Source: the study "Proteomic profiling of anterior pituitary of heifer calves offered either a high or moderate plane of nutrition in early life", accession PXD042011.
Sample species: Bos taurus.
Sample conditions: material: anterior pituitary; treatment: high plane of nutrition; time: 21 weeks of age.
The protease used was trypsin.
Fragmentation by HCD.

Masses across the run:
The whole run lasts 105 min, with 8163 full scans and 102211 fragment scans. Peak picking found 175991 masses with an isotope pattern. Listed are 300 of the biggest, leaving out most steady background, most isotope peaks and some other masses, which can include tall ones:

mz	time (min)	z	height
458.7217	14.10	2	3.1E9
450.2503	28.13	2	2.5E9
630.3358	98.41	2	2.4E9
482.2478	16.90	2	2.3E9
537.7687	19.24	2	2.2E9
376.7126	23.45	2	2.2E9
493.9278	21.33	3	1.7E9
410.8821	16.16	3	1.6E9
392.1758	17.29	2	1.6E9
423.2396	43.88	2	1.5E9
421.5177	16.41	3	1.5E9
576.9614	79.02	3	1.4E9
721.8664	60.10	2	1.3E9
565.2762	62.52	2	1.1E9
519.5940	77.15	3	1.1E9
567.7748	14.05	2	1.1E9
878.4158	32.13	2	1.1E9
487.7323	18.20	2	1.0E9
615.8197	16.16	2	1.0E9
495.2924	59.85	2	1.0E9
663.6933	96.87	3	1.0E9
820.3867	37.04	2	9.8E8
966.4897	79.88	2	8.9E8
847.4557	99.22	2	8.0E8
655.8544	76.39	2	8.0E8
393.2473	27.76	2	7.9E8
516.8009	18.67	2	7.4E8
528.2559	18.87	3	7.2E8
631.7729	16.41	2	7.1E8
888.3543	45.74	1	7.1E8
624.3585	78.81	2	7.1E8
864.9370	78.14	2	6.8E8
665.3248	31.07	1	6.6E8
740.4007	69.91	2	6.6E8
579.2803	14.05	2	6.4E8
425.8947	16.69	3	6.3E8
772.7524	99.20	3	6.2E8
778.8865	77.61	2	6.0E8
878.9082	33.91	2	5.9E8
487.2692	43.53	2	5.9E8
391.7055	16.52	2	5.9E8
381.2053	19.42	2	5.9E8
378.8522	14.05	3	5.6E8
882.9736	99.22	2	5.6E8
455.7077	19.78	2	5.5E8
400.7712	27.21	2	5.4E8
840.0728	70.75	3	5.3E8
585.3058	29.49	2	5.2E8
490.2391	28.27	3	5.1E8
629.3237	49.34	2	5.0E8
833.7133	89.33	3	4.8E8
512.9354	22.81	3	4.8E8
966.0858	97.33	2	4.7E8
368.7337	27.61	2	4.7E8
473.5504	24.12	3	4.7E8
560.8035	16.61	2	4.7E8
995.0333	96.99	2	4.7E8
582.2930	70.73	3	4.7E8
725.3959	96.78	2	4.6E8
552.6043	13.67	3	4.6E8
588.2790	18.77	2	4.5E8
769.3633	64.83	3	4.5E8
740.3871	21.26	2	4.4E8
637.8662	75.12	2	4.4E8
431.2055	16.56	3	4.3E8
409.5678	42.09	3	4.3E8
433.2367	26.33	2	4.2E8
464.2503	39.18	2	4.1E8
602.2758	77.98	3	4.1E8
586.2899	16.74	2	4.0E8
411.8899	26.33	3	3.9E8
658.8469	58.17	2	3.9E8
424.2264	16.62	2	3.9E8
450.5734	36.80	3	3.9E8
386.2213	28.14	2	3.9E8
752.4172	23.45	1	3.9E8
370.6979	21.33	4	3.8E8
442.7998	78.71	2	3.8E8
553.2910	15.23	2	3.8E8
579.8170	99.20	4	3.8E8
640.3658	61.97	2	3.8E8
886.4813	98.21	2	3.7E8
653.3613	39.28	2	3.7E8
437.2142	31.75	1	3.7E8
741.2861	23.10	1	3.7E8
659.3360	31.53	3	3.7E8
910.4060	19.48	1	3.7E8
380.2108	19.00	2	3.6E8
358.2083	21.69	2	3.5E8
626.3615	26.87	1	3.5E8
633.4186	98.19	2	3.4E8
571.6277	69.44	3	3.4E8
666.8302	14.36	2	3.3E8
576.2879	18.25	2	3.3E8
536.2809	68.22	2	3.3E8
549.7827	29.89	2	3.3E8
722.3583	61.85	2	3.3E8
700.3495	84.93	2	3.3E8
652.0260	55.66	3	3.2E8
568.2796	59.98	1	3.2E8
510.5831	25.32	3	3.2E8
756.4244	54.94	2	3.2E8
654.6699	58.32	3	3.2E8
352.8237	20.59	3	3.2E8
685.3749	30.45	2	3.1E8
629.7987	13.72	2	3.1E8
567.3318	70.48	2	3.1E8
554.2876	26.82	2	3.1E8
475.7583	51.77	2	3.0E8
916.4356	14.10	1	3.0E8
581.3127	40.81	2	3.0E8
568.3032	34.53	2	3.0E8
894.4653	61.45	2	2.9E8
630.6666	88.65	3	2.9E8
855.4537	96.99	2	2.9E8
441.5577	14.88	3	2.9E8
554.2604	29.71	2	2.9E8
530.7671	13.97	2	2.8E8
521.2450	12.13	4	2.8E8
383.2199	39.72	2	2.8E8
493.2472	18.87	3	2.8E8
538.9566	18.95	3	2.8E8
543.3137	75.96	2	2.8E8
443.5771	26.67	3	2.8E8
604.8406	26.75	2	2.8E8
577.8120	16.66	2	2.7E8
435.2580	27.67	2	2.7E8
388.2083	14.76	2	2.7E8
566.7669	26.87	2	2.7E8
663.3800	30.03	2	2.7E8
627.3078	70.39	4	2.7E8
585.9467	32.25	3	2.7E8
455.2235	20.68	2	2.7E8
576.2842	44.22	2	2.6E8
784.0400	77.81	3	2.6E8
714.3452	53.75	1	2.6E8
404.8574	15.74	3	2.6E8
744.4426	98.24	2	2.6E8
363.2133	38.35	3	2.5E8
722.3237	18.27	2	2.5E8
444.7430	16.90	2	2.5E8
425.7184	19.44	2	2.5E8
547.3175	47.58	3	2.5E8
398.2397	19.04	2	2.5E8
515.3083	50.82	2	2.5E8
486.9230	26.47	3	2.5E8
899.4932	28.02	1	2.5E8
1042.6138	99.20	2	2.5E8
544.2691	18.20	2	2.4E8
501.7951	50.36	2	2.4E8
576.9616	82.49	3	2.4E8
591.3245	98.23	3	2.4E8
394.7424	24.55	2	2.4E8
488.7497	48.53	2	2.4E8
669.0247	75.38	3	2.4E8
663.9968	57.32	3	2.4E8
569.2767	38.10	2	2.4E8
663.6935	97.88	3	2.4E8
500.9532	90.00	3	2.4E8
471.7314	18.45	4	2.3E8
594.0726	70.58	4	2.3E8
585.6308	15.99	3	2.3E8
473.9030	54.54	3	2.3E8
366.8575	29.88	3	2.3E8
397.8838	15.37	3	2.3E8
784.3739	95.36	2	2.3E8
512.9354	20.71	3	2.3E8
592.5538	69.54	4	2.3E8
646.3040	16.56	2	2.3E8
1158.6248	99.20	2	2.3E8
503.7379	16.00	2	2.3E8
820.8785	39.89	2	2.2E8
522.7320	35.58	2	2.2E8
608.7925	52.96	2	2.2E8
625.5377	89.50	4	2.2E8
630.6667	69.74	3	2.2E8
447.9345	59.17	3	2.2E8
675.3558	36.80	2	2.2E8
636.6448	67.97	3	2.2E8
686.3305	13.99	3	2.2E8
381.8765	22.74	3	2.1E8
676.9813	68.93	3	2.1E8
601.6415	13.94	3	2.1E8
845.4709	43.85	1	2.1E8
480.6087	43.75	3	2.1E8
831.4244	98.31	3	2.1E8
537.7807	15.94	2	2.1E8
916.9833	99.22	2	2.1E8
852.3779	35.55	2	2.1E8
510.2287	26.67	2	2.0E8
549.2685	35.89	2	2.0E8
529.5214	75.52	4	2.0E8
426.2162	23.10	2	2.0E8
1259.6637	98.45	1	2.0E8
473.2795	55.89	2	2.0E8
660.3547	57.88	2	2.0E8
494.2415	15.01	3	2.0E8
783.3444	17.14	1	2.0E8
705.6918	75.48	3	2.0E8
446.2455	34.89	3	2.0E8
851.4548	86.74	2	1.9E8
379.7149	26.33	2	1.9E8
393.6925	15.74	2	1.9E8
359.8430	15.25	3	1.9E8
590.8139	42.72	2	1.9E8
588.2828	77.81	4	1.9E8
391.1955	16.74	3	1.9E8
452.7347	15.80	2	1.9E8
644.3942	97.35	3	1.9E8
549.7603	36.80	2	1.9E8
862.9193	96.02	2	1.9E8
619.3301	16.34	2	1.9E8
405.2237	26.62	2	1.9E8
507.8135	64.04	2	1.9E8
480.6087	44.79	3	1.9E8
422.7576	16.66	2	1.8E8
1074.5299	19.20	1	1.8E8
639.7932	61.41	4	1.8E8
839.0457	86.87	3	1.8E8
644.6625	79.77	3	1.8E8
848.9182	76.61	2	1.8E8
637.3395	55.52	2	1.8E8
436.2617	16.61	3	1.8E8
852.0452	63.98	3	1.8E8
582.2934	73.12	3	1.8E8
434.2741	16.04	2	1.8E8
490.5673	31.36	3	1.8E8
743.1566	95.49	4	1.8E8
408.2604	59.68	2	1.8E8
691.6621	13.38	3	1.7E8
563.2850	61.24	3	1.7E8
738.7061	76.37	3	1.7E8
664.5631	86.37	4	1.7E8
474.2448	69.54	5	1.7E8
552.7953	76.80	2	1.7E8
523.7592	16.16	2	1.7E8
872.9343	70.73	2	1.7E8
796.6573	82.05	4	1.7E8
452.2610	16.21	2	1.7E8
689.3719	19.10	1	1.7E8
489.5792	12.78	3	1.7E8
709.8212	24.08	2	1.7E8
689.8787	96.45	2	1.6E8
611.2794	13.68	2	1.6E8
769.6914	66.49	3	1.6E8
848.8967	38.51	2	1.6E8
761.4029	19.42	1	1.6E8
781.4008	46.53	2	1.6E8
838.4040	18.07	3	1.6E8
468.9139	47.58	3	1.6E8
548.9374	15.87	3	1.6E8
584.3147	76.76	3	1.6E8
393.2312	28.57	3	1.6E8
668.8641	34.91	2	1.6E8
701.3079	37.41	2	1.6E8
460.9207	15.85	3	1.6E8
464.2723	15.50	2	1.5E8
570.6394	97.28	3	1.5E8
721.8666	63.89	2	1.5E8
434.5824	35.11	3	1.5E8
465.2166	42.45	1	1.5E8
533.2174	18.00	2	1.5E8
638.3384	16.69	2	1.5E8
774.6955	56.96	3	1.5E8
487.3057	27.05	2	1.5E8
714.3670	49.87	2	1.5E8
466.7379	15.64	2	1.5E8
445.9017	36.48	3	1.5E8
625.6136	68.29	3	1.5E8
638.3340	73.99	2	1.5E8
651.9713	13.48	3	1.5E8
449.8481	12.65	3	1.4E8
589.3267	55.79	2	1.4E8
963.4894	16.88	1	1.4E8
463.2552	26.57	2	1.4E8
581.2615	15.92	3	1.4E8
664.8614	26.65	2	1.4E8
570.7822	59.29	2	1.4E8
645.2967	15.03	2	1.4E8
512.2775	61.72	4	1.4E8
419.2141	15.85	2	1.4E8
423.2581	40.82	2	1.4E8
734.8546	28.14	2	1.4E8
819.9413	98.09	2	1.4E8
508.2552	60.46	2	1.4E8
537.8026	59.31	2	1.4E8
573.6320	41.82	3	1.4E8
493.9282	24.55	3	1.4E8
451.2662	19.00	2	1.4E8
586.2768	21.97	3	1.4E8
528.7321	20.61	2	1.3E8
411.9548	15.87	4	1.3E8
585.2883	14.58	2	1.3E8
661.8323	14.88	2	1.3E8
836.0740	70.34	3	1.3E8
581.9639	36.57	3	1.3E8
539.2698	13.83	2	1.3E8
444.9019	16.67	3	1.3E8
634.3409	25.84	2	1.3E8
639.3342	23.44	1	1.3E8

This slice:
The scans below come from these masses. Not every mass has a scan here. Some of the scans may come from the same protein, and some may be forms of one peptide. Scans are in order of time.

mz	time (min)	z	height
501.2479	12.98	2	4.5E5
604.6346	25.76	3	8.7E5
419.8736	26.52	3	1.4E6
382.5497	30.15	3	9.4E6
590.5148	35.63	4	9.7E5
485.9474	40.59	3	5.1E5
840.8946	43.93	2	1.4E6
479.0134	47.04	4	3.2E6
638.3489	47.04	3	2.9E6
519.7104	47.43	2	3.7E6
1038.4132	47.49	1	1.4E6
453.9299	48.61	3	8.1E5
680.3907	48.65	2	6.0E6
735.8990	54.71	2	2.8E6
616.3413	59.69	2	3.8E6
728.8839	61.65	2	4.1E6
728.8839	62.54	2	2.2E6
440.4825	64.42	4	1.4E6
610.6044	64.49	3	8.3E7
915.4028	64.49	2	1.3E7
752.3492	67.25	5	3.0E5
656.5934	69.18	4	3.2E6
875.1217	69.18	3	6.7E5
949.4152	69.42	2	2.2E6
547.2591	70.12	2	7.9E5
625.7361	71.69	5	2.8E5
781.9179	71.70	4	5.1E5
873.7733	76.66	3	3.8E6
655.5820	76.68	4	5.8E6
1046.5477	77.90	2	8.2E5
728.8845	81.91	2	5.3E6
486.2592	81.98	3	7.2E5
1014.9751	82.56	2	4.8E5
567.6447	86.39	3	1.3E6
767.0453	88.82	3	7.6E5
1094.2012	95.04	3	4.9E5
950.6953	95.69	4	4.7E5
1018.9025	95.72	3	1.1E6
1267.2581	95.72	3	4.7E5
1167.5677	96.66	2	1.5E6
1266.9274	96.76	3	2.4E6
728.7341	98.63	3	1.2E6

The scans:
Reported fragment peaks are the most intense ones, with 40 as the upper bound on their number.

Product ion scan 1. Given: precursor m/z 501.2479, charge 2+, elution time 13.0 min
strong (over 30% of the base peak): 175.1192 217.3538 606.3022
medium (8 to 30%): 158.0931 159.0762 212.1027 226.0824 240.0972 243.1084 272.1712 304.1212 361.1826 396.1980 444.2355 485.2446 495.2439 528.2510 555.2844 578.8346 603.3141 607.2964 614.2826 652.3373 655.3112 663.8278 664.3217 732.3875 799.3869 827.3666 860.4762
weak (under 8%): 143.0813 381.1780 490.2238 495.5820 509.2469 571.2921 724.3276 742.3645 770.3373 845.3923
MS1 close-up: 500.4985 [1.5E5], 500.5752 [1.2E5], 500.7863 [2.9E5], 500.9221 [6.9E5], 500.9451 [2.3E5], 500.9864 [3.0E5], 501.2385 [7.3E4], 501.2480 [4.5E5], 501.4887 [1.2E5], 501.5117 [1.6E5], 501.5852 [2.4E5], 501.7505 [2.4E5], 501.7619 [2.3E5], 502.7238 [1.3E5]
What each peak is: {"175.1192": "y1", "509.2469": "y4", "606.3022": "y5", "240.0972": "b2", "396.1980": "b3", "607.2964": "b5", "664.3217": "b6", "827.3666": "b7", "158.0931": "y1-NH3", "212.1027": "a2", "799.3869": "a7"}
Possible identities:
  (pyro)-QQRPNGYR: very high, 99%
Source protein: Immunoglobulin superfamily member 1 (IGSF1, A0AAA9SNC4)

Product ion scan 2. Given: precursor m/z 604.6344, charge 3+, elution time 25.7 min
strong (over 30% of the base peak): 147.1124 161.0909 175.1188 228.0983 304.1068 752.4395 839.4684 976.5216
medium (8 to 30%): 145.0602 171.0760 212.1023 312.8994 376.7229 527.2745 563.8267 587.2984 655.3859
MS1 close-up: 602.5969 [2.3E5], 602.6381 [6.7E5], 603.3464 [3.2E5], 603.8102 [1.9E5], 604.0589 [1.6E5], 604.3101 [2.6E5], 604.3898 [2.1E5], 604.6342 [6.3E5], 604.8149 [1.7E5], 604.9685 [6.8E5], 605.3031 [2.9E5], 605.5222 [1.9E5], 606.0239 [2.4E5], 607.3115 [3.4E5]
What each peak is: {"175.1188": "y1", "655.3859": "y6", "752.4395": "y7", "376.7229": "y7 2+", "839.4684": "y8", "976.5216": "y9", "145.0602": "b2", "228.0983": "b3-H2O", "212.1023": "internal-PN"}
Possible identities:
  GSTSSTSEVHSPPNVGLR: high, 90%
Source protein: PH-interacting protein (PHIP, F1MPF7)

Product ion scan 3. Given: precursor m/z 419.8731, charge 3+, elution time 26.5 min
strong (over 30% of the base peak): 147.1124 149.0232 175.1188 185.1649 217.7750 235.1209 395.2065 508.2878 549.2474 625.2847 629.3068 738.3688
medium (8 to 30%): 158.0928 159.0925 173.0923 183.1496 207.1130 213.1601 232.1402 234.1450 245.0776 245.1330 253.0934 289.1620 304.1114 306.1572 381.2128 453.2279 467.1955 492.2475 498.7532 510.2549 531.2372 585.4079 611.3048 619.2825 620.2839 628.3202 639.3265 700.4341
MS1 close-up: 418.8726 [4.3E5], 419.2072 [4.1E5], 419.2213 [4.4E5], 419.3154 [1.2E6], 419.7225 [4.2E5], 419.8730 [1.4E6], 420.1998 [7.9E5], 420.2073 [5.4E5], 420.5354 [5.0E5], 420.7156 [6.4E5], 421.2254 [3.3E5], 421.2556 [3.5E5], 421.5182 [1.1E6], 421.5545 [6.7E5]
What each peak is: {"175.1188": "y1", "232.1402": "y2", "395.2065": "y3", "508.2878": "y4", "639.3265": "y5", "235.1209": "b2", "306.1572": "b3", "619.2825": "b6", "158.0928": "y1-NH3", "629.3068": "precursor 2+"}
Possible identities:
  PHAPSEMLYGR: very high, 99%
Source protein: Glutathione S-transferase LANCL1 (LANCL1, F1MVX2)

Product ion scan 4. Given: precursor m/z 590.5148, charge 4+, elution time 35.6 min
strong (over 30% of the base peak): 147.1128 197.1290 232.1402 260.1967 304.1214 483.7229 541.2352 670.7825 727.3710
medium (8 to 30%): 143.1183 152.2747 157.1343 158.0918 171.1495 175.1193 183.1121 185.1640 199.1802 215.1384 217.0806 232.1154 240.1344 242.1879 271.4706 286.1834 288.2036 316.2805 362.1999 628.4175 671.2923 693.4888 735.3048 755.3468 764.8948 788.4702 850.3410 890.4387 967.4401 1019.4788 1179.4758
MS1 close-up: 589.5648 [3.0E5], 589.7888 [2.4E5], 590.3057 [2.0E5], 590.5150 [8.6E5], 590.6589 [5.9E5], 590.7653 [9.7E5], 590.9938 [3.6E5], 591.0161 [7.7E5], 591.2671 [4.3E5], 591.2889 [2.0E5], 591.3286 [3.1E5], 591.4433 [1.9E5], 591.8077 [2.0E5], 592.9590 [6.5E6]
What each peak is: {"175.1193": "y1", "232.1402": "y2", "483.7229": "y8 2+", "541.2352": "y9 2+", "670.7825": "y11 2+", "735.3048": "y12 2+", "727.3710": "b6", "890.4387": "b7", "1019.4788": "b8", "158.0918": "y1-NH3"}
Possible identities:
  LNDRLDYEC(cam)VDGYENRDGR: high, 90%
Source protein: Complement factor H (CFH, Q28085)

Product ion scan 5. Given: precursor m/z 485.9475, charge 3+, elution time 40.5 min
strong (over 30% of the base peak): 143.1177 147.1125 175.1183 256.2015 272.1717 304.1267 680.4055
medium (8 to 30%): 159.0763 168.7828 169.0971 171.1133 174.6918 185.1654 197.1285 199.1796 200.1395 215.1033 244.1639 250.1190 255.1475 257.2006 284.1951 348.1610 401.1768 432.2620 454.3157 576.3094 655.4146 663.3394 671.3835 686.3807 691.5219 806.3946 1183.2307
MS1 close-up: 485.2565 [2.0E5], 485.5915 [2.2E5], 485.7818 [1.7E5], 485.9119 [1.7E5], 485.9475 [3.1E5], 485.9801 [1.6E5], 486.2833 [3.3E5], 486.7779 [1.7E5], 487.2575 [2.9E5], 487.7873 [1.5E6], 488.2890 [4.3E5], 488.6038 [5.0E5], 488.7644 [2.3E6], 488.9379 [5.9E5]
What each peak is: {"175.1183": "y1", "432.2620": "y4", "576.3094": "y6", "663.3394": "y7", "454.3157": "b4", "680.4055": "b6"}
Possible identities:
  RVVVPELSSGVASR: high, 90%
Source protein: PH-interacting protein (PHIP, F1MPF7)

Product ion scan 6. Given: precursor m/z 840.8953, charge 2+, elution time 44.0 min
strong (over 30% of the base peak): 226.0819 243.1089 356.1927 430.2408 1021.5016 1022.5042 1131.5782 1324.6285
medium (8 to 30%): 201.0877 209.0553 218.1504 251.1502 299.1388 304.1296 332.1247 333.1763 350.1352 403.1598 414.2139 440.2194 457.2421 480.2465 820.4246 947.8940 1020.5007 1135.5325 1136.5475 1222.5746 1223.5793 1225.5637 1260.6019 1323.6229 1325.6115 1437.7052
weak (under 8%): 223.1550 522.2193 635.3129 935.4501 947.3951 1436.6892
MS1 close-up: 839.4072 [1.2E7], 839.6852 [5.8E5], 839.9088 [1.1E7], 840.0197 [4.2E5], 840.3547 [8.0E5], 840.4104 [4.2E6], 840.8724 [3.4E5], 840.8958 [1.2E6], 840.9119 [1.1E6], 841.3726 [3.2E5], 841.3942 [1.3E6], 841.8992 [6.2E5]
What each peak is: {"430.2408": "y4", "820.4246": "y7", "935.4501": "y8", "1131.5782": "y10", "1260.6019": "y11", "350.1352": "b3", "332.1247": "b3-H2O", "403.1598": "b4-H2O"}
Possible identities:
  EGYAEPVDYQVPTGR: high, 90%
Source protein: Immunoglobulin superfamily member 1 (IGSF1, A0AAA9SNC4)

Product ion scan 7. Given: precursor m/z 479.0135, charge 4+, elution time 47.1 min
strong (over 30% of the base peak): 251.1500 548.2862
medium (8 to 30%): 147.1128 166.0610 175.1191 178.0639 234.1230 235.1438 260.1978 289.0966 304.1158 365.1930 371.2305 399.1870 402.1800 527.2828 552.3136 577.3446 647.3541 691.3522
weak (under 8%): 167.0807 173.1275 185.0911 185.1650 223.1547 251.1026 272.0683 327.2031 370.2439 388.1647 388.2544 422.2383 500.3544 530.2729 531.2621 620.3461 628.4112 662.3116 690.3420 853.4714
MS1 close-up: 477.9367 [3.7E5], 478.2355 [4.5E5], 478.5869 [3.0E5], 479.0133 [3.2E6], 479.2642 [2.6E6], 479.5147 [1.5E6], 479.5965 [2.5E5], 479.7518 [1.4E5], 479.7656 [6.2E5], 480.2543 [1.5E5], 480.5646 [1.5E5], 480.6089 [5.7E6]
What each peak is: {"147.1128": "y1", "260.1978": "y2", "388.2544": "y3", "548.2862": "y4", "647.3541": "y5", "251.1500": "b2", "365.1930": "b3", "577.3446": "b5", "552.3136": "b10 2+", "370.2439": "y3-H2O", "371.2305": "y3-NH3", "530.2729": "y4-H2O", "531.2621": "y4-NH3", "223.1547": "a2", "167.0807": "internal-PS-H2O", "185.0911": "internal-PS", "289.0966": "internal-C(cam)Q", "327.2031": "internal-NLV", "388.1647": "internal-VC(cam)Q", "399.1870": "internal-PSVD", "402.1800": "internal-C(cam)QL"}
Possible identities:
  LHNLVKPSVDYVC(cam)QLK: very high, 99%
Source protein: Glutathione S-transferase LANCL1 (LANCL1, F1MVX2)

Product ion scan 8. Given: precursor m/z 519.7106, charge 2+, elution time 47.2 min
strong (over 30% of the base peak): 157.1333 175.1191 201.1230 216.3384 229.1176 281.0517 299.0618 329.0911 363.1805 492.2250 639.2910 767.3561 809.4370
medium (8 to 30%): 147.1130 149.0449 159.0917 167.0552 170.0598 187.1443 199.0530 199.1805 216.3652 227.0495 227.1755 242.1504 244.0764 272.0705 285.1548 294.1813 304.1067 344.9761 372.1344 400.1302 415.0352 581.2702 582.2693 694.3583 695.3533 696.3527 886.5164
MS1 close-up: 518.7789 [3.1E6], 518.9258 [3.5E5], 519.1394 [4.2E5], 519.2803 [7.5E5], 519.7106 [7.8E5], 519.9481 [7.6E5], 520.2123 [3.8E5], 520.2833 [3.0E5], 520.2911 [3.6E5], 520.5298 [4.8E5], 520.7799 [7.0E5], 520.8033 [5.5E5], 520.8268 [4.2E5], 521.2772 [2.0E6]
What each peak is: {"175.1191": "y1", "363.1805": "y3", "492.2250": "y4", "639.2910": "y5", "767.3561": "y7", "272.0705": "b2", "329.0911": "b3", "400.1302": "b4", "244.0764": "a2", "372.1344": "a4"}
Possible identities:
  C(cam)Q(-nh3)GAFEGMR: high, 90%
Source protein: Immunoglobulin superfamily member 1 (IGSF1, A0AAA9SNC4)

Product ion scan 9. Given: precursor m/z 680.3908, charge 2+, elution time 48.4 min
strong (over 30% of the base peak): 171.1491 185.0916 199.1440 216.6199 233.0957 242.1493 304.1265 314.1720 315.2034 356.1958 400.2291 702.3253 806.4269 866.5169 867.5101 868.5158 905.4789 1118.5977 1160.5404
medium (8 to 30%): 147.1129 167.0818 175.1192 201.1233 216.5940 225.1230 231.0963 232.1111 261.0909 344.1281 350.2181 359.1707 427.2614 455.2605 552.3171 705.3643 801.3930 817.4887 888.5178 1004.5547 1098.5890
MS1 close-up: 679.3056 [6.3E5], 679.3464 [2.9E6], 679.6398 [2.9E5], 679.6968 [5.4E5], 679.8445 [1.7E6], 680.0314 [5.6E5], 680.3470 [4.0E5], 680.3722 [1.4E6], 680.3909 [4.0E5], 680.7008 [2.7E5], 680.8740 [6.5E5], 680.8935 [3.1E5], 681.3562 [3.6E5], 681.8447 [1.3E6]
What each peak is: {"147.1129": "y1", "817.4887": "y7", "888.5178": "y8", "359.1707": "b3", "400.2291": "y3-NH3"}
Possible identities:
  NPFLAVVTTNRK: high, 90%
Source protein: NADPH--cytochrome P450 reductase (POR, Q3SYT8)
Probably co-isolated: IQNVVTSFAPQR [z=2] - y1 175.1192, b2 242.1493, b3 356.1958, b4 455.2605, y6 705.3643, y8 905.4789, y9 1004.5547, y10 1118.5977

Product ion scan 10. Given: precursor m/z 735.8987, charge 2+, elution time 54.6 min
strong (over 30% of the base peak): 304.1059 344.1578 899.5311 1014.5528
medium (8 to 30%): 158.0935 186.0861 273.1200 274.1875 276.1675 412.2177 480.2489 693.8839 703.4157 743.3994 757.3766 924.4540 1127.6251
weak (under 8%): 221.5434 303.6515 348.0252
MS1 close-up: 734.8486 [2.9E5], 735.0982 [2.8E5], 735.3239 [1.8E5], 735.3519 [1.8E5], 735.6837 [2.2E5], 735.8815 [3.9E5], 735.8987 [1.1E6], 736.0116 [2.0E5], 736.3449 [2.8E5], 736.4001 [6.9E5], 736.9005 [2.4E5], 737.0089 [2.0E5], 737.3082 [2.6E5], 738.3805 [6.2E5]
What each peak is: {"276.1675": "y2", "703.4157": "y6", "899.5311": "y8", "1014.5528": "y9", "273.1200": "b3", "344.1578": "b4", "158.0935": "y1-NH3", "186.0861": "internal-NA"}
Possible identities:
  ASNALDPVSVQLTR: high, 90%
Source protein: Lysosomal Pro-X carboxypeptidase (PRCP, Q2TA14)

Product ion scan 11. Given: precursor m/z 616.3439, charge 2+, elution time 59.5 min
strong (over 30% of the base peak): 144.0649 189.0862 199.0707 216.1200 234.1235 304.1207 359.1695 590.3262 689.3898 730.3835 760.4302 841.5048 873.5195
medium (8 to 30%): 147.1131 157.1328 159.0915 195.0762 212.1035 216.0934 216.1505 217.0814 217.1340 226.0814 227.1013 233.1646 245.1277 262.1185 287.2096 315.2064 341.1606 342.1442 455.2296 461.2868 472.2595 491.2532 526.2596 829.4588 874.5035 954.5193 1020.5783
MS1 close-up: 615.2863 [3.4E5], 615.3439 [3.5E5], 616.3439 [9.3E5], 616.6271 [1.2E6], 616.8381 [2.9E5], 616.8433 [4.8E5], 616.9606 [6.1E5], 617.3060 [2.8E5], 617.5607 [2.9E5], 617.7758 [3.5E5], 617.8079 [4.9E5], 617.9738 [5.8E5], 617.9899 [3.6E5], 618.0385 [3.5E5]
Against scan 9, the neutral mass is about 128.09 Da lighter. Shared peaks include scan 9's b3. Moved by the same mass: that scan's y7 to 689.3898 (y6 here), y8 to 760.4302 (y7 here).
What each peak is: {"491.2532": "y4", "590.3262": "y5", "689.3898": "y6", "760.4302": "y7", "873.5195": "y8", "1020.5783": "y9", "212.1035": "b2", "359.1695": "b3", "472.2595": "b4", "195.0762": "b2-NH3", "341.1606": "b3-H2O", "342.1442": "b3-NH3", "455.2296": "b4-NH3", "526.2596": "b5-NH3", "217.1340": "internal-PF-CO", "245.1277": "internal-PF"}
Possible identities:
  NPFLAVVTTNR: very high, 99%
Source protein: NADPH--cytochrome P450 reductase (POR, Q3SYT8)

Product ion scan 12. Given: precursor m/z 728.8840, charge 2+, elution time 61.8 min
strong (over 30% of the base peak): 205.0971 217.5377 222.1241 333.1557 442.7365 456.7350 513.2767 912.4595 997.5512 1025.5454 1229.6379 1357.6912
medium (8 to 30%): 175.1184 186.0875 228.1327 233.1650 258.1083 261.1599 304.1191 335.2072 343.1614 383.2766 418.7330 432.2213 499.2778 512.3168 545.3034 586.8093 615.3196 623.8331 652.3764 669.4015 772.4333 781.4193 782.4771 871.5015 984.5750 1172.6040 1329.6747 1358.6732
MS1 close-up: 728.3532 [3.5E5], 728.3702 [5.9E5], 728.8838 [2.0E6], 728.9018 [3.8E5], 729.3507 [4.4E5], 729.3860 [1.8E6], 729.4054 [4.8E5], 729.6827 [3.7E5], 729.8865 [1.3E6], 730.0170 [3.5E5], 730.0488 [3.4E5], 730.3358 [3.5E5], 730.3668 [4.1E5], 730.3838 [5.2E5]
What each peak is: {"175.1184": "y1", "432.2213": "y3", "545.3034": "y4", "1229.6379": "y9", "615.3196": "y9 2+", "1357.6912": "y10", "228.1327": "b2", "343.1614": "b3", "912.4595": "b7", "456.7350": "b7 2+", "1025.5454": "b8", "513.2767": "b8 2+", "997.5512": "a8", "258.1083": "internal-QE"}
Possible identities:
  VQDERRQLQER: very high, 99%
Source protein: Ciliary rootlet coiled-coil, rootletin (CROCC, E1BBS9)

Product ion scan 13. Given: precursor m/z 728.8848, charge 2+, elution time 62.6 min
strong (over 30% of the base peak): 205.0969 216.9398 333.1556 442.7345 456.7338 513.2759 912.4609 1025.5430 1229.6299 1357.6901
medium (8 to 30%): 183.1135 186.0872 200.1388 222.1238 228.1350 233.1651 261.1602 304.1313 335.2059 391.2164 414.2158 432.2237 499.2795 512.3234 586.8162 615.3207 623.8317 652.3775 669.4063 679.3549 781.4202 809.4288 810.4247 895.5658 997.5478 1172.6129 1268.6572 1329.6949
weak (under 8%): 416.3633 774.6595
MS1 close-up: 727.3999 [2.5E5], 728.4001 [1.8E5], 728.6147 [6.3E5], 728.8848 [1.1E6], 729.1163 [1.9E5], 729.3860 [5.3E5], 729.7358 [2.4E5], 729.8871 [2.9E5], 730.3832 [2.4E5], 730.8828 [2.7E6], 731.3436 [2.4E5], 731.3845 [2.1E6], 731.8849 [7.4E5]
Same precursor as scan 12. Recurring here: scan 12's b7, b7 2+, b8, b8 2+, y3, y9, y9 2+ and y10.
What each peak is: {"432.2237": "y3", "1229.6299": "y9", "615.3207": "y9 2+", "1357.6901": "y10", "679.3549": "y10 2+", "228.1350": "b2", "912.4609": "b7", "456.7338": "b7 2+", "1025.5430": "b8", "513.2759": "b8 2+", "200.1388": "a2", "997.5478": "a8"}
Possible identities:
  VQDERRQLQER: high, 90%
Source protein: Ciliary rootlet coiled-coil, rootletin (CROCC, E1BBS9)

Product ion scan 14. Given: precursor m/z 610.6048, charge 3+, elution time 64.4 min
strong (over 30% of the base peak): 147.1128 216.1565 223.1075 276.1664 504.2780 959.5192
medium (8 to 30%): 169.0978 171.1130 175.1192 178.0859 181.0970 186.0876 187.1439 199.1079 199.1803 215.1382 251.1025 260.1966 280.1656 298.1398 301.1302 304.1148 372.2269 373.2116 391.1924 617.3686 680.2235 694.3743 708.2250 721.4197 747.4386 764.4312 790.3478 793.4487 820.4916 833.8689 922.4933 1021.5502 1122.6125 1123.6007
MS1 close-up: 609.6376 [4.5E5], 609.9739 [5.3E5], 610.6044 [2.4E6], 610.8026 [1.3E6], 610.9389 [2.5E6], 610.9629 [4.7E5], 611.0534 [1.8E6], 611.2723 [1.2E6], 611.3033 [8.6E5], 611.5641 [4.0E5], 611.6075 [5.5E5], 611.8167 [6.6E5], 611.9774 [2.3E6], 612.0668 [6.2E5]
What each peak is: {"147.1128": "y1", "260.1966": "y2", "187.1439": "y3 2+", "747.4386": "y6", "959.5192": "y8", "790.3478": "y12 2+", "833.8689": "y13 2+", "251.1025": "b2", "223.1075": "a2"}
Possible identities:
  YSC(cam)C(cam)YHPDWTSLIK: very high, 99%
Source protein: Immunoglobulin superfamily member 1 (IGSF1, A0AAA9SNC4)

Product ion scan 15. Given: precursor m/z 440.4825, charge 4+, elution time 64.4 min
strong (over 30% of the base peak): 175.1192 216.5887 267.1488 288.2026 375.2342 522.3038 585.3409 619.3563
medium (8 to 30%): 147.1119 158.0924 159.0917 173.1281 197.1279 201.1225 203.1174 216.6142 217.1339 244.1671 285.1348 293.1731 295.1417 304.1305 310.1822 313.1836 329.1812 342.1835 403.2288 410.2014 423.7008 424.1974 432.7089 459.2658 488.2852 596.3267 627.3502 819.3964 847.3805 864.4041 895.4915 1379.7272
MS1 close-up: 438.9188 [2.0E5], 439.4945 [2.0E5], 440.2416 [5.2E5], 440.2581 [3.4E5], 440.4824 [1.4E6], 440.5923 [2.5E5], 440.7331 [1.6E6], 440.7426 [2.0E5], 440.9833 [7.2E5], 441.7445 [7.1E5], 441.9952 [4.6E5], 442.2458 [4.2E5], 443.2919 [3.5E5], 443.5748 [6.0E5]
What each peak is: {"175.1192": "y1", "288.2026": "y2", "375.2342": "y3", "522.3038": "y4", "619.3563": "y5", "310.1822": "y5 2+", "329.1812": "b3", "864.4041": "b7", "432.7089": "b7 2+", "158.0924": "y1-NH3", "847.3805": "b7-NH3", "423.7008": "b7-H2O 2+", "424.1974": "b7-NH3 2+", "173.1281": "internal-LS-CO", "201.1225": "internal-LS", "285.1348": "internal-HF"}
Possible identities:
  QLSNHFHIYPFSLR: very high, 99%
Source protein: Ethanolaminephosphotransferase 1 (SELENOI, Q17QM4)

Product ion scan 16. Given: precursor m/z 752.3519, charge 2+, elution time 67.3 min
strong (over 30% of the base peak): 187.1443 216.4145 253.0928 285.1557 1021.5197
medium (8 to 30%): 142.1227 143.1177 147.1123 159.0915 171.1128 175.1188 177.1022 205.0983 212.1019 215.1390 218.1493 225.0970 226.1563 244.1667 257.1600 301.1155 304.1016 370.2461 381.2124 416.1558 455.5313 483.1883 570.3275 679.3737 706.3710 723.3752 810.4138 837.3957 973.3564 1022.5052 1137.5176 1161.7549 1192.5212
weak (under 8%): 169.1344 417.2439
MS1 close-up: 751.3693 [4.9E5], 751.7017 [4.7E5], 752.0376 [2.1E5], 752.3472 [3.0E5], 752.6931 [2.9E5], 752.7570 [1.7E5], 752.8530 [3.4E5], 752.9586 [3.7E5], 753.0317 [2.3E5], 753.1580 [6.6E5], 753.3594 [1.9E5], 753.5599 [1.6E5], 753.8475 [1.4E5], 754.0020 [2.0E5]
What each peak is: {"175.1188": "y1", "417.2439": "y3", "679.3737": "y5", "810.4138": "y6", "1021.5197": "y8", "205.0983": "b2", "483.1883": "b4", "177.1022": "a2"}
Possible identities:
  FGYDPNMYVLER: high, 90%
Source protein: Centrosomal protein 170B (CEP170B, G3X6H0)

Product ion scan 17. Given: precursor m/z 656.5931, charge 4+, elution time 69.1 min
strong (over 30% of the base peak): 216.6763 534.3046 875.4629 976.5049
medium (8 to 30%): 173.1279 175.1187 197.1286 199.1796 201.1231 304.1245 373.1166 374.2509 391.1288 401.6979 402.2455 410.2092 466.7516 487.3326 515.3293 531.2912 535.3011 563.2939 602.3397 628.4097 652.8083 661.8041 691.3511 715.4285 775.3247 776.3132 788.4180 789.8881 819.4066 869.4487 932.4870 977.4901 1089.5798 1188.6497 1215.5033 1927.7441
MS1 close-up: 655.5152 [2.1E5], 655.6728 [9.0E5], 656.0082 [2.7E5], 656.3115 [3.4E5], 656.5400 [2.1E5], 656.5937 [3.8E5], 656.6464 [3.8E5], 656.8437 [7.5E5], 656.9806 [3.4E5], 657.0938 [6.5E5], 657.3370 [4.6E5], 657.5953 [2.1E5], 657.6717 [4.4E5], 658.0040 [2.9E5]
What each peak is: {"374.2509": "y3", "487.3326": "y4", "788.4180": "y7", "875.4629": "y8", "976.5049": "y9", "1089.5798": "y10", "1188.6497": "y11", "789.8881": "y14 2+", "563.2939": "b5", "932.4870": "b8", "466.7516": "b8 2+", "373.1166": "internal-C(cam)ET-H2O", "391.1288": "internal-C(cam)ET", "691.3511": "internal-PQSHIQ"}
Possible identities:
  IPQSHIQQIC(cam)ETVLTSGEDLARK: high, 90%
Source protein: Glutathione S-transferase LANCL1 (LANCL1, F1MVX2)

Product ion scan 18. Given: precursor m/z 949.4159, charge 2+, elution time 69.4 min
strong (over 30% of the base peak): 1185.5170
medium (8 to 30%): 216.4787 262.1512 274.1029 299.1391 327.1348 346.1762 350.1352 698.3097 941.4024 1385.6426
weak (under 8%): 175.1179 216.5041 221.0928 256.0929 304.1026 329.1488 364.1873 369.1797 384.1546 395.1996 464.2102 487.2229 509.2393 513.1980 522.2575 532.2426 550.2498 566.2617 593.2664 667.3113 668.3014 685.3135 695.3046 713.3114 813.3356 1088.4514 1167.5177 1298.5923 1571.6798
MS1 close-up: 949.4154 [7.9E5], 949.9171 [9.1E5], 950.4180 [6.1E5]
What each peak is: {"175.1179": "y1", "262.1512": "y2", "464.2102": "y4", "698.3097": "y6", "813.3356": "y7", "941.4024": "y9", "1088.4514": "y10", "1185.5170": "y11", "593.2664": "y11 2+", "1298.5923": "y12", "1385.6426": "y13", "1571.6798": "y15", "327.1348": "b2", "384.1546": "b3", "513.1980": "b4", "713.3114": "b6", "1167.5177": "y11-H2O", "695.3046": "b6-H2O", "299.1391": "a2", "221.0928": "internal-YG", "256.0929": "internal-GES-H2O", "274.1029": "internal-GES", "350.1352": "internal-YGE"}
Possible identities:
  YYGESLPFGADSFSDSR: very high, 99%
Source protein: Lysosomal Pro-X carboxypeptidase (PRCP, Q2TA14)

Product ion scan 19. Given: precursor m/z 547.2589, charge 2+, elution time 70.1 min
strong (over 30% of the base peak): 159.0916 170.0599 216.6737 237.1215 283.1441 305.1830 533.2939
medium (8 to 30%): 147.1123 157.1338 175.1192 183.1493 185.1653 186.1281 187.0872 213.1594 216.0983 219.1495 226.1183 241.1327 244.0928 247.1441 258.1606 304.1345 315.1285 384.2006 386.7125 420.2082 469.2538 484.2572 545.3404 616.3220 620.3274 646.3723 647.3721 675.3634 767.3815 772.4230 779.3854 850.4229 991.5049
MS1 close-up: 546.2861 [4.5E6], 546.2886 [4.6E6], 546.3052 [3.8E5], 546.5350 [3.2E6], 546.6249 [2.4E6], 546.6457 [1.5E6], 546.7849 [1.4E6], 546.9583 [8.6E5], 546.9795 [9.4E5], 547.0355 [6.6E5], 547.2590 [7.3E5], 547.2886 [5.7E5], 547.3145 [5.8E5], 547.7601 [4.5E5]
What each peak is: {"175.1192": "y1", "469.2538": "y3", "616.3220": "y4", "779.3854": "y5", "850.4229": "y6", "244.0928": "b2", "315.1285": "b3", "216.0983": "a2"}
Possible identities:
  NEAYFFFR: very high, 99%
Source protein: Immunoglobulin superfamily member 1 (IGSF1, A0AAA9SNC4)

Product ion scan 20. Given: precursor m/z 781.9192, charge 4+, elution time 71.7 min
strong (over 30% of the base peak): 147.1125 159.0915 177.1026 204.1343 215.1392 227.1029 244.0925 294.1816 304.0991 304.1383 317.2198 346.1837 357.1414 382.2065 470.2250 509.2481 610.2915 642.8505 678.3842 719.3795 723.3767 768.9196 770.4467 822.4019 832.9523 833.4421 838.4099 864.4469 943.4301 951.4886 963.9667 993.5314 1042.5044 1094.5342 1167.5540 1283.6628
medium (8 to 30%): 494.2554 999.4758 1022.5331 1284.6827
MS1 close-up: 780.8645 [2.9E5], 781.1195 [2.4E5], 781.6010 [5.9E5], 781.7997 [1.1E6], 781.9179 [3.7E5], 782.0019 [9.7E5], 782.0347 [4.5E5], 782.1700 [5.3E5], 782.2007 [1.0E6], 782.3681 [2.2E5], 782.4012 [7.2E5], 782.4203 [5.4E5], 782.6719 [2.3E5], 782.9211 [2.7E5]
What each peak is: {"147.1125": "y1", "294.1816": "y2", "678.3842": "y6", "864.4469": "y7", "1022.5331": "y9", "943.4301": "b9", "1042.5044": "b10", "993.5314": "b28 3+", "159.0915": "imm W"}
Possible identities:
  TTSHNTMGLVVVDKPPKPSLSAWPSTVFK: high, 90%
Source protein: Immunoglobulin superfamily member 1 (IGSF1, A0AAA9SNC4)
Probably co-isolated: KPGMFFNPEESELDLTYGNR [z=3] - y3 346.1837, y4 509.2481, y5 610.2915, y6 723.3767, b7 822.4019, y7 838.4099, y8 951.4886

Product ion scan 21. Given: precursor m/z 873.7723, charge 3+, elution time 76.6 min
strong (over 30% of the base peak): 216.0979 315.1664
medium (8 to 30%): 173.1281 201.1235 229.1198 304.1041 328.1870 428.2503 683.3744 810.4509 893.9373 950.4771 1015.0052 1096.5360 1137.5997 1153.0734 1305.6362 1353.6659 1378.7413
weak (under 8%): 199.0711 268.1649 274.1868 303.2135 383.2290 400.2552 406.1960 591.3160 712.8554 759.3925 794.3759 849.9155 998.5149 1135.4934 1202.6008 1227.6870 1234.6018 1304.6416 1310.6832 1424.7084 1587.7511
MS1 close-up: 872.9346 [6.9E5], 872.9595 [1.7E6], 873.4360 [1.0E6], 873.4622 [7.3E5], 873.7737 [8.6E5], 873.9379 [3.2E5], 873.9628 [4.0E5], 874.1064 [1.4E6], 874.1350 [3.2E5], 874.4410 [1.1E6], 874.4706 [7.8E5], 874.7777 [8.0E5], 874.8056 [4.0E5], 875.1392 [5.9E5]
What each peak is: {"303.2135": "y2", "810.4509": "y6", "1137.5997": "y9", "1424.7084": "y12", "712.8554": "y12 2+", "1587.7511": "y13", "893.9373": "y15 2+", "950.4771": "y16 2+", "1015.0052": "y17 2+", "1096.5360": "y18 2+", "1153.0734": "y19 2+", "1202.6008": "y20 2+", "216.0979": "b2", "315.1664": "b3", "428.2503": "b4", "591.3160": "b5", "1353.6659": "b12", "849.9155": "y14-NH3 2+", "199.0711": "b2-NH3", "400.2552": "a4", "406.1960": "internal-LYE"}
Possible identities:
  TNVLYELAQYASEPTEHEQLRK: very high, 99%
Source protein: NADPH--cytochrome P450 reductase (POR, Q3SYT8)

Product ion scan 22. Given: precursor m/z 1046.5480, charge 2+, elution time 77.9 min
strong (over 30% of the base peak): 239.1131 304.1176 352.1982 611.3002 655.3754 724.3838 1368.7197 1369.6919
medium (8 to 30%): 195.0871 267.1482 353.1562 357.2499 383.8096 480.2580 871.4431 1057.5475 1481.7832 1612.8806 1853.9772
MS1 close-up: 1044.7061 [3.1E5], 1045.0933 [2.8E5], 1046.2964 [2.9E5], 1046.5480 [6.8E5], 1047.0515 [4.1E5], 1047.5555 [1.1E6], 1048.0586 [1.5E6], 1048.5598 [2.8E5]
What each peak is: {"357.2499": "y3", "655.3754": "y6", "871.4431": "y8", "1057.5475": "y9", "1368.7197": "y12", "1481.7832": "y13", "1853.9772": "y16", "239.1131": "b2", "352.1982": "b3", "480.2580": "b4", "611.3002": "b5", "724.3838": "b6"}
Possible identities:
  THIQMLPTLWSEPSNPLK: very high, 99%
Source protein: Immunoglobulin superfamily member 1 (IGSF1, A0AAA9SNC4)

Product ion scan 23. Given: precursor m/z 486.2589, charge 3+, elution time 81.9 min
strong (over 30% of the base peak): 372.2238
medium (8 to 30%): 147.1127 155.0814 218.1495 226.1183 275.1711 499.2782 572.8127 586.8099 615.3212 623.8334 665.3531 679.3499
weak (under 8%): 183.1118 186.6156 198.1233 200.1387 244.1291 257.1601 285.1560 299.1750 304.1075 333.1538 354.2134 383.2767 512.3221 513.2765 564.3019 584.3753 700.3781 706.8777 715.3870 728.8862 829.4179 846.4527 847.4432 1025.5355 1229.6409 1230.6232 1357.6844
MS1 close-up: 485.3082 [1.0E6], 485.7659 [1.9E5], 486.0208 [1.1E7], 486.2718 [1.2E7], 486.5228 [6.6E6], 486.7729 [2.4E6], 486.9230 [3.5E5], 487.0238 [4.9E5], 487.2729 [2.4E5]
Same neutral mass as scan 13, in a different charge state, but 19 min later. Shared peaks include that scan's b8, b8 2+, y9, y9 2+, y10 and y10 2+.
What each peak is: {"1229.6409": "y9", "615.3212": "y9 2+", "1357.6844": "y10", "679.3499": "y10 2+", "1025.5355": "b8", "513.2765": "b8 2+", "200.1387": "a2", "728.8862": "precursor 2+"}
Possible identities:
  VQDERRQLQER: high, 90%
Source protein: Ciliary rootlet coiled-coil, rootletin (CROCC, E1BBS9)

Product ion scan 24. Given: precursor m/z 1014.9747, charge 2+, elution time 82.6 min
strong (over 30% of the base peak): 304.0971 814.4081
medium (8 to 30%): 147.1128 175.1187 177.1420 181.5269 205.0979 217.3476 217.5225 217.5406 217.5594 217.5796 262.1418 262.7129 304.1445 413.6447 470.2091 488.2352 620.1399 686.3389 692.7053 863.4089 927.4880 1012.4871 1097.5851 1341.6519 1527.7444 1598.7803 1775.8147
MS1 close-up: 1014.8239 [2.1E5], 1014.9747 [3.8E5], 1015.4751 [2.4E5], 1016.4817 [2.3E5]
What each peak is: {"175.1187": "y1", "814.4081": "y8", "927.4880": "y9", "1097.5851": "y11", "1341.6519": "y13", "1527.7444": "y14", "1598.7803": "y15"}
Possible identities:
  GGMGQAWDEGLLPAGLGDER: high, 90%
Source protein: Chromogranin-A (CHGA, A0A140T879)

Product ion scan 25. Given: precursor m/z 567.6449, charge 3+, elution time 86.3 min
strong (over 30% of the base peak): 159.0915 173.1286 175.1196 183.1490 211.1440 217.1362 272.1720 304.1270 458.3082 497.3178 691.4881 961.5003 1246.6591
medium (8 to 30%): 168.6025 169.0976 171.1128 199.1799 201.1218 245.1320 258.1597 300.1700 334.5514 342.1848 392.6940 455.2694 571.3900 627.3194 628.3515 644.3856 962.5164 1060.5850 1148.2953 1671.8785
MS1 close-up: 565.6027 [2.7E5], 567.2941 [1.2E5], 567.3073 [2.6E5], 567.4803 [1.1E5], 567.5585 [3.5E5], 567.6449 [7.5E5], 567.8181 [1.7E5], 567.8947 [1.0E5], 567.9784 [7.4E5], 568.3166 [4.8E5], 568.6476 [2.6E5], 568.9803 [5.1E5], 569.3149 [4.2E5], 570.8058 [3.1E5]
What each peak is: {"175.1196": "y1", "272.1720": "y2", "497.3178": "y4", "644.3856": "y5", "961.5003": "y8", "1060.5850": "y9", "1246.6591": "y10", "211.1440": "b2", "342.1848": "b3", "455.2694": "b4", "183.1490": "a2", "173.1286": "internal-VT-CO", "201.1218": "internal-VT", "217.1362": "internal-LM-CO", "245.1320": "internal-LM", "300.1700": "internal-IW", "159.0915": "imm W"}
Possible identities:
  PLMIWVTDTFPKPR: very high, 99%
Source protein: Immunoglobulin superfamily member 1 (IGSF1, A0AAA9SNC4)

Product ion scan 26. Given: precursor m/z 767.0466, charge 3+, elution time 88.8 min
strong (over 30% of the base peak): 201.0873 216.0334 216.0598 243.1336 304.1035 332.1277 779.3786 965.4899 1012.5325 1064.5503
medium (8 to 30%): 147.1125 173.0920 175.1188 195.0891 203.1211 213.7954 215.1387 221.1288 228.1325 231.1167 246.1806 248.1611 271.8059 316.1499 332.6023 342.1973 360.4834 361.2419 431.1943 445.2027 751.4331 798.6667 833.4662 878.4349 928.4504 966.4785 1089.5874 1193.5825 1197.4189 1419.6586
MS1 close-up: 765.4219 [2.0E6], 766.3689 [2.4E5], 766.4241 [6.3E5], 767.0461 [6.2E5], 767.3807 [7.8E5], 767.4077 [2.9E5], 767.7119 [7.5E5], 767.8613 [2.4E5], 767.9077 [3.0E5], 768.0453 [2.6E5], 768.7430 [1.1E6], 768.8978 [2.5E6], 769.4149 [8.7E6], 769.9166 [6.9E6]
What each peak is: {"147.1125": "y1", "248.1611": "y2", "361.2419": "y3", "751.4331": "y6", "1012.5325": "y8", "878.4349": "y15 2+", "201.0873": "b2", "332.1277": "b3", "431.1943": "b4", "173.0920": "a2"}
Possible identities:
  AEMVIEQNTDGVNFYNILTK: high, 90%
Source protein: Carboxypeptidase (SCPEP1, Q2NKZ9)

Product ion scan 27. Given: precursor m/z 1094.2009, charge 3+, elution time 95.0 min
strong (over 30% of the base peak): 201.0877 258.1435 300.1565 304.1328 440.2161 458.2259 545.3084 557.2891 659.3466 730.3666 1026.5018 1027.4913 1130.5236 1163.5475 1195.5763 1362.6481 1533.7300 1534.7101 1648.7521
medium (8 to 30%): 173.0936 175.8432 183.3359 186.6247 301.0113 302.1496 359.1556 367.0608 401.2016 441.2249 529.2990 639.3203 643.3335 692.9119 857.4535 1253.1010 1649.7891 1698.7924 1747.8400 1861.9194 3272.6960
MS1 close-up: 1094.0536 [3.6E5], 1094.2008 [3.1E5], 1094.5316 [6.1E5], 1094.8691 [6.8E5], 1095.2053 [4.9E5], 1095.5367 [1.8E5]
What each peak is: {"545.3084": "y5", "659.3466": "y6", "1026.5018": "y9", "1163.5475": "y10", "1648.7521": "y15", "1195.5763": "y22 2+", "1362.6481": "y25 2+", "201.0877": "b2", "300.1565": "b3", "401.2016": "b4", "458.2259": "b5", "557.2891": "b6", "1533.7300": "b15", "1747.8400": "b17", "440.2161": "b5-H2O", "173.0936": "a2", "529.2990": "a6", "258.1435": "internal-VTG", "302.1496": "internal-PFG", "441.2249": "internal-VHGF"}
Possible identities:
  AEVTGVGYNPFGEVIVDGDVVHGFYNPSVSR: high, 90%
Source protein: Calcium-transporting ATPase type 2C member 1 (ATP2C1, P57709)

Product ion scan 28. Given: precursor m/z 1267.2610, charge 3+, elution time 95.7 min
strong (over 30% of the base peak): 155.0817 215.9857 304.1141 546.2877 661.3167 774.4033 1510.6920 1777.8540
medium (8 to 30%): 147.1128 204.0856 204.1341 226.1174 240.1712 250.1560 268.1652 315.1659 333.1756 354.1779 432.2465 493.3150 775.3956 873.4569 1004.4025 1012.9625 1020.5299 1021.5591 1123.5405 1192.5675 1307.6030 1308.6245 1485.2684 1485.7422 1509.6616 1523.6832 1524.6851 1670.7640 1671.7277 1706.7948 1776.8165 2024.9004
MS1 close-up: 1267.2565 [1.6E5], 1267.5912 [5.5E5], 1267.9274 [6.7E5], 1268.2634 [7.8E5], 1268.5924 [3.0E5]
What each peak is: {"147.1128": "y1", "204.1341": "y2", "333.1756": "y3", "432.2465": "y4", "546.2877": "y5", "661.3167": "y6", "774.4033": "y7", "873.4569": "y8", "1020.5299": "y9", "1192.5675": "y11", "1307.6030": "y12", "1523.6832": "y14", "1670.7640": "y15", "155.0817": "b2", "268.1652": "b3", "1776.8165": "b17", "315.1659": "y3-H2O", "250.1560": "b3-H2O", "240.1712": "a3", "226.1174": "internal-PQ", "354.1779": "internal-PQQ", "1524.6851": "y14 M+1"}
Possible identities:
  GPLPGVEFVLEHDGEEAPQQFSEDGDFVIN(deam)NVEGK: high, 85%
  GPLPGVEFVLEHDGEEAPQQFSEDGDFVINN(deam)VEGK: very low, 5%
Same sequence; the site is what is uncertain.
Source protein: Immunoglobulin superfamily member 1 (IGSF1, A0AAA9SNC4)

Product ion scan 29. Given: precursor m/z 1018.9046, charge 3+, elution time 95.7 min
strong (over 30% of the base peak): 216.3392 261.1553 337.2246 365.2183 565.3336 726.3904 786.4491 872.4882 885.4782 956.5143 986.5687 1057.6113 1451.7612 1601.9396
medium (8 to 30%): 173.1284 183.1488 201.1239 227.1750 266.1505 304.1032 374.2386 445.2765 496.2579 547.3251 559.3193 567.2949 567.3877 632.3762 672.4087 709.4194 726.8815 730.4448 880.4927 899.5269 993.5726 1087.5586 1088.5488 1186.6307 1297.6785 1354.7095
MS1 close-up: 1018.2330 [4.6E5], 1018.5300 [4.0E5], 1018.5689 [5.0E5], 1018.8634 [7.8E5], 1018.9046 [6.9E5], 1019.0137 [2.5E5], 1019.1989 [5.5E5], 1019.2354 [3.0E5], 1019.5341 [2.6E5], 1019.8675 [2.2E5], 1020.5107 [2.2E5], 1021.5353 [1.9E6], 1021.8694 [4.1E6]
What each peak is: {"885.4782": "y8", "956.5143": "y9", "1087.5586": "y10", "1297.6785": "y12", "1354.7095": "y13", "1451.7612": "y14", "726.3904": "y14 2+", "227.1750": "b2", "567.3877": "b6", "730.4448": "b7", "1601.9396": "b15", "365.2183": "internal-PGPI", "496.2579": "internal-PGPIM", "567.2949": "internal-PGPIMA"}
Possible identities:
  LIVAGLYPKPTLTAYPGPIMAPGESLNLR at M+2: high, 90%
Source protein: Immunoglobulin superfamily member 1 (IGSF1, A0AAA9SNC4)

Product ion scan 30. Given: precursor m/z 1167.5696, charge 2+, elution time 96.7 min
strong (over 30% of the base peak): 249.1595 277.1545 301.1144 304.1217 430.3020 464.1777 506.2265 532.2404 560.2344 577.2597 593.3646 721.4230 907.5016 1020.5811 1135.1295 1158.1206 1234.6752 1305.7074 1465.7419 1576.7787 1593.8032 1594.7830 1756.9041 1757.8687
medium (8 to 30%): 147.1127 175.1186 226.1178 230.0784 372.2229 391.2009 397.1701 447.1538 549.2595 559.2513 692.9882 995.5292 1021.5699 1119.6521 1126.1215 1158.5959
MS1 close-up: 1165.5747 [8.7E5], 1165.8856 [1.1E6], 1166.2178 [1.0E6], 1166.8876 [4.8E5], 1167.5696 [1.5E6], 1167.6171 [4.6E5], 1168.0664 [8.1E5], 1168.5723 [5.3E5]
What each peak is: {"147.1127": "y1", "430.3020": "y4", "593.3646": "y5", "721.4230": "y6", "907.5016": "y7", "1020.5811": "y8", "1119.6521": "y9", "1234.6752": "y10", "1305.7074": "y11", "1465.7419": "y12", "1593.8032": "y13", "277.1545": "b2", "391.2009": "b3", "506.2265": "b4", "577.2597": "b5", "1576.7787": "y13-NH3", "559.2513": "b5-H2O", "560.2344": "b5-NH3", "249.1595": "a2", "230.0784": "internal-ND", "301.1144": "internal-NDA", "464.1777": "internal-NDAY"}
Possible identities:
  YLNDAYQC(cam)ADVIWQYGLLK at M+1: very high, 99%
Source protein: Glutathione S-transferase LANCL1 (LANCL1, F1MVX2)

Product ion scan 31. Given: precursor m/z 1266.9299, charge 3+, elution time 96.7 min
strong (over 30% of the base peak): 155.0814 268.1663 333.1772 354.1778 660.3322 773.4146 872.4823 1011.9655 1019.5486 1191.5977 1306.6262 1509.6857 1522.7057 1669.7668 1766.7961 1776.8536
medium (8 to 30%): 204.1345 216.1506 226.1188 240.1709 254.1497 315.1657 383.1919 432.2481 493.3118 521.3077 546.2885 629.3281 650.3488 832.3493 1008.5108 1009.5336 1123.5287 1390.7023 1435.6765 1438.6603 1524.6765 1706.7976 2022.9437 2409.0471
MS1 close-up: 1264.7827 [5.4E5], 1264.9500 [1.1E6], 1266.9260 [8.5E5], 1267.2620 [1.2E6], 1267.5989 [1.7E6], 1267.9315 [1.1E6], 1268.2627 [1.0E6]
Against scan 28, the neutral mass is about 0.99 Da lighter. Recurring here: scan 28's b2, b3, b17, y2, y3, y4 and y5. Shifted by that mass: that scan's y6 to 660.3322, y7 to 773.4146, y8 to 872.4823, y9 to 1019.5486, y11 to 1191.5977.
What each peak is: {"204.1345": "y2", "333.1772": "y3", "432.2481": "y4", "546.2885": "y5", "660.3322": "y6", "773.4146": "y7", "872.4823": "y8", "1019.5486": "y9", "1191.5977": "y11", "1306.6262": "y12", "1435.6765": "y13", "1522.7057": "y14", "1669.7668": "y15", "2022.9437": "y18", "1011.9655": "y18 2+", "155.0814": "b2", "268.1663": "b3", "521.3077": "b6", "650.3488": "b7", "1390.7023": "b13", "1776.8536": "b17", "315.1657": "y3-H2O", "629.3281": "b12-H2O 2+", "240.1709": "a3", "493.3118": "a6", "226.1188": "internal-PQ", "254.1497": "internal-PGV", "354.1778": "internal-PQQ", "383.1919": "internal-PGVE"}
Possible identities:
  GPLPGVEFVLEHDGEEAPQQFSEDGDFVINNVEGK: very high, 99%
Source protein: Immunoglobulin superfamily member 1 (IGSF1, A0AAA9SNC4)

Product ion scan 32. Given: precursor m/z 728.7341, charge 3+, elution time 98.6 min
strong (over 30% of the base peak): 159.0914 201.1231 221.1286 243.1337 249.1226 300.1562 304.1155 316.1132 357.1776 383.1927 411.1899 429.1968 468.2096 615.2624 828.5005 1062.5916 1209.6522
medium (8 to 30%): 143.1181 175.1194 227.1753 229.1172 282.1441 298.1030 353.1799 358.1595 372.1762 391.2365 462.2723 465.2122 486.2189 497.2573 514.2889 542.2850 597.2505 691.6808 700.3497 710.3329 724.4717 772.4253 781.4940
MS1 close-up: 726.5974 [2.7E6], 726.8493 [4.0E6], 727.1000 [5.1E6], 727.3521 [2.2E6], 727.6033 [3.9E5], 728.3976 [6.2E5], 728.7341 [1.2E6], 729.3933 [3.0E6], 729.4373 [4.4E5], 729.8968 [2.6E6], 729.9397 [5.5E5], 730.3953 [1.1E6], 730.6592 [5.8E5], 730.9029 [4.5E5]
What each peak is: {"175.1194": "y1", "772.4253": "y6", "724.4717": "b6", "781.4940": "b7", "159.0914": "imm W"}
Possible identities:
  RLVELLGWTDDIQDLIQR at M+1: low, 50%
  other: low, 50%
Source protein: NAD-dependent protein deacetylase (SIRT3, G5E521), if the peptide is right

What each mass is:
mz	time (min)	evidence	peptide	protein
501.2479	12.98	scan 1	(pyro)-QQRPNGYR	IGSF1
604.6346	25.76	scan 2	GSTSSTSEVHSPPNVGLR	PHIP
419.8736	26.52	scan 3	PHAPSEMLYGR	LANCL1
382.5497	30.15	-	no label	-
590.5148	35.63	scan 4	LNDRLDYEC(cam)VDGYENRDGR	CFH
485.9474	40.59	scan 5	RVVVPELSSGVASR	PHIP
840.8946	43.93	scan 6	EGYAEPVDYQVPTGR	IGSF1
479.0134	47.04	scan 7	LHNLVKPSVDYVC(cam)QLK	LANCL1
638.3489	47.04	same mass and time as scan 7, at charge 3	LHNLVKPSVDYVC(cam)QLK	LANCL1
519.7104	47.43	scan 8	C(cam)Q(-nh3)GAFEGMR	IGSF1
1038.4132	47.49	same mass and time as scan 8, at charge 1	C(cam)Q(-nh3)GAFEGMR	IGSF1
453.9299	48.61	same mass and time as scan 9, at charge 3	NPFLAVVTTNRK	POR
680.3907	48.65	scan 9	NPFLAVVTTNRK	POR
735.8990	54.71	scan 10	ASNALDPVSVQLTR	PRCP
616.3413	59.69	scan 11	NPFLAVVTTNR	POR
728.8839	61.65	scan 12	VQDERRQLQER	CROCC
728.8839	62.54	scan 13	VQDERRQLQER	CROCC
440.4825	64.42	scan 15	QLSNHFHIYPFSLR	SELENOI
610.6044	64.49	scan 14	YSC(cam)C(cam)YHPDWTSLIK	IGSF1
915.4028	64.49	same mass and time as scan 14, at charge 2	YSC(cam)C(cam)YHPDWTSLIK	IGSF1
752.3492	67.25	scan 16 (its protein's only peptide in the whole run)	FGYDPNMYVLER	CEP170B (rests on one peptide)
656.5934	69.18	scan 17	IPQSHIQQIC(cam)ETVLTSGEDLARK	LANCL1
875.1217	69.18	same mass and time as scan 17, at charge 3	IPQSHIQQIC(cam)ETVLTSGEDLARK	LANCL1
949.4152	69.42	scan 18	YYGESLPFGADSFSDSR	PRCP
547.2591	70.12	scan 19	NEAYFFFR	IGSF1
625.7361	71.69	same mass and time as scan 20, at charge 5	TTSHNTMGLVVVDKPPKPSLSAWPSTVFK	IGSF1
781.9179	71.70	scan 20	TTSHNTMGLVVVDKPPKPSLSAWPSTVFK	IGSF1
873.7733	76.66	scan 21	TNVLYELAQYASEPTEHEQLRK	POR
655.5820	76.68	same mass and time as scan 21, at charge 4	TNVLYELAQYASEPTEHEQLRK	POR
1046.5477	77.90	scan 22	THIQMLPTLWSEPSNPLK	IGSF1
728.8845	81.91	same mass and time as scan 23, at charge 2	VQDERRQLQER	CROCC
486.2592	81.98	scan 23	VQDERRQLQER	CROCC
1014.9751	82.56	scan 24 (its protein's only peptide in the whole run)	GGMGQAWDEGLLPAGLGDER	CHGA (rests on one peptide)
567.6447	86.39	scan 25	PLMIWVTDTFPKPR	IGSF1
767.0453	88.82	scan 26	AEMVIEQNTDGVNFYNILTK	SCPEP1
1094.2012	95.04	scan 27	AEVTGVGYNPFGEVIVDGDVVHGFYNPSVSR	ATP2C1
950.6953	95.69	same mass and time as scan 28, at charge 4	GPLPGVEFVLEHDGEEAPQQFSEDGDFVIN(deam)NVEGK (site uncertain)	IGSF1
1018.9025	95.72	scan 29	LIVAGLYPKPTLTAYPGPIMAPGESLNLR at M+2	IGSF1
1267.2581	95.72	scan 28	GPLPGVEFVLEHDGEEAPQQFSEDGDFVIN(deam)NVEGK (site uncertain)	IGSF1
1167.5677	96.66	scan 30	YLNDAYQC(cam)ADVIWQYGLLK at M+1	LANCL1
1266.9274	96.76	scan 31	GPLPGVEFVLEHDGEEAPQQFSEDGDFVINNVEGK	IGSF1
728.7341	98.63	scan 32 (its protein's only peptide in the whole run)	RLVELLGWTDDIQDLIQR at M+1 (uncertain)	SIRT3, if the peptide is right (rests on one peptide)

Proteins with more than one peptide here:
- Scans 1, 6, 8, 14, 19, 20, 22, 25, 28, 29 and 31: 10 peptides of Immunoglobulin superfamily member 1 (IGSF1, A0AAA9SNC4). These scans cover residues 208-222, 243-289, 319-326, 446-474, 937-945, 1001-1014, 1078-1091, 1151-1158 and 1227-1261 of its 1378 residues.
- Scans 2 and 5: 2 peptides of PH-interacting protein (PHIP, F1MPF7). These scans cover residues 653-670 and 702-715 of its 1802 residues.
- Scans 3, 7, 17 and 30: 4 peptides of Glutathione S-transferase LANCL1 (LANCL1, F1MVX2). These scans cover residues 145-155, 174-196, 240-255 and 298-316 of its 399 residues.
- Scans 9, 11 and 21: 3 peptides of NADPH--cytochrome P450 reductase (POR, Q3SYT8). These scans cover residues 280-291 and 383-404 of its 678 residues.
- Scans 10 and 18: 2 peptides of Lysosomal Pro-X carboxypeptidase (PRCP, Q2TA14). These scans cover residues 126-142 and 464-477 of its 499 residues.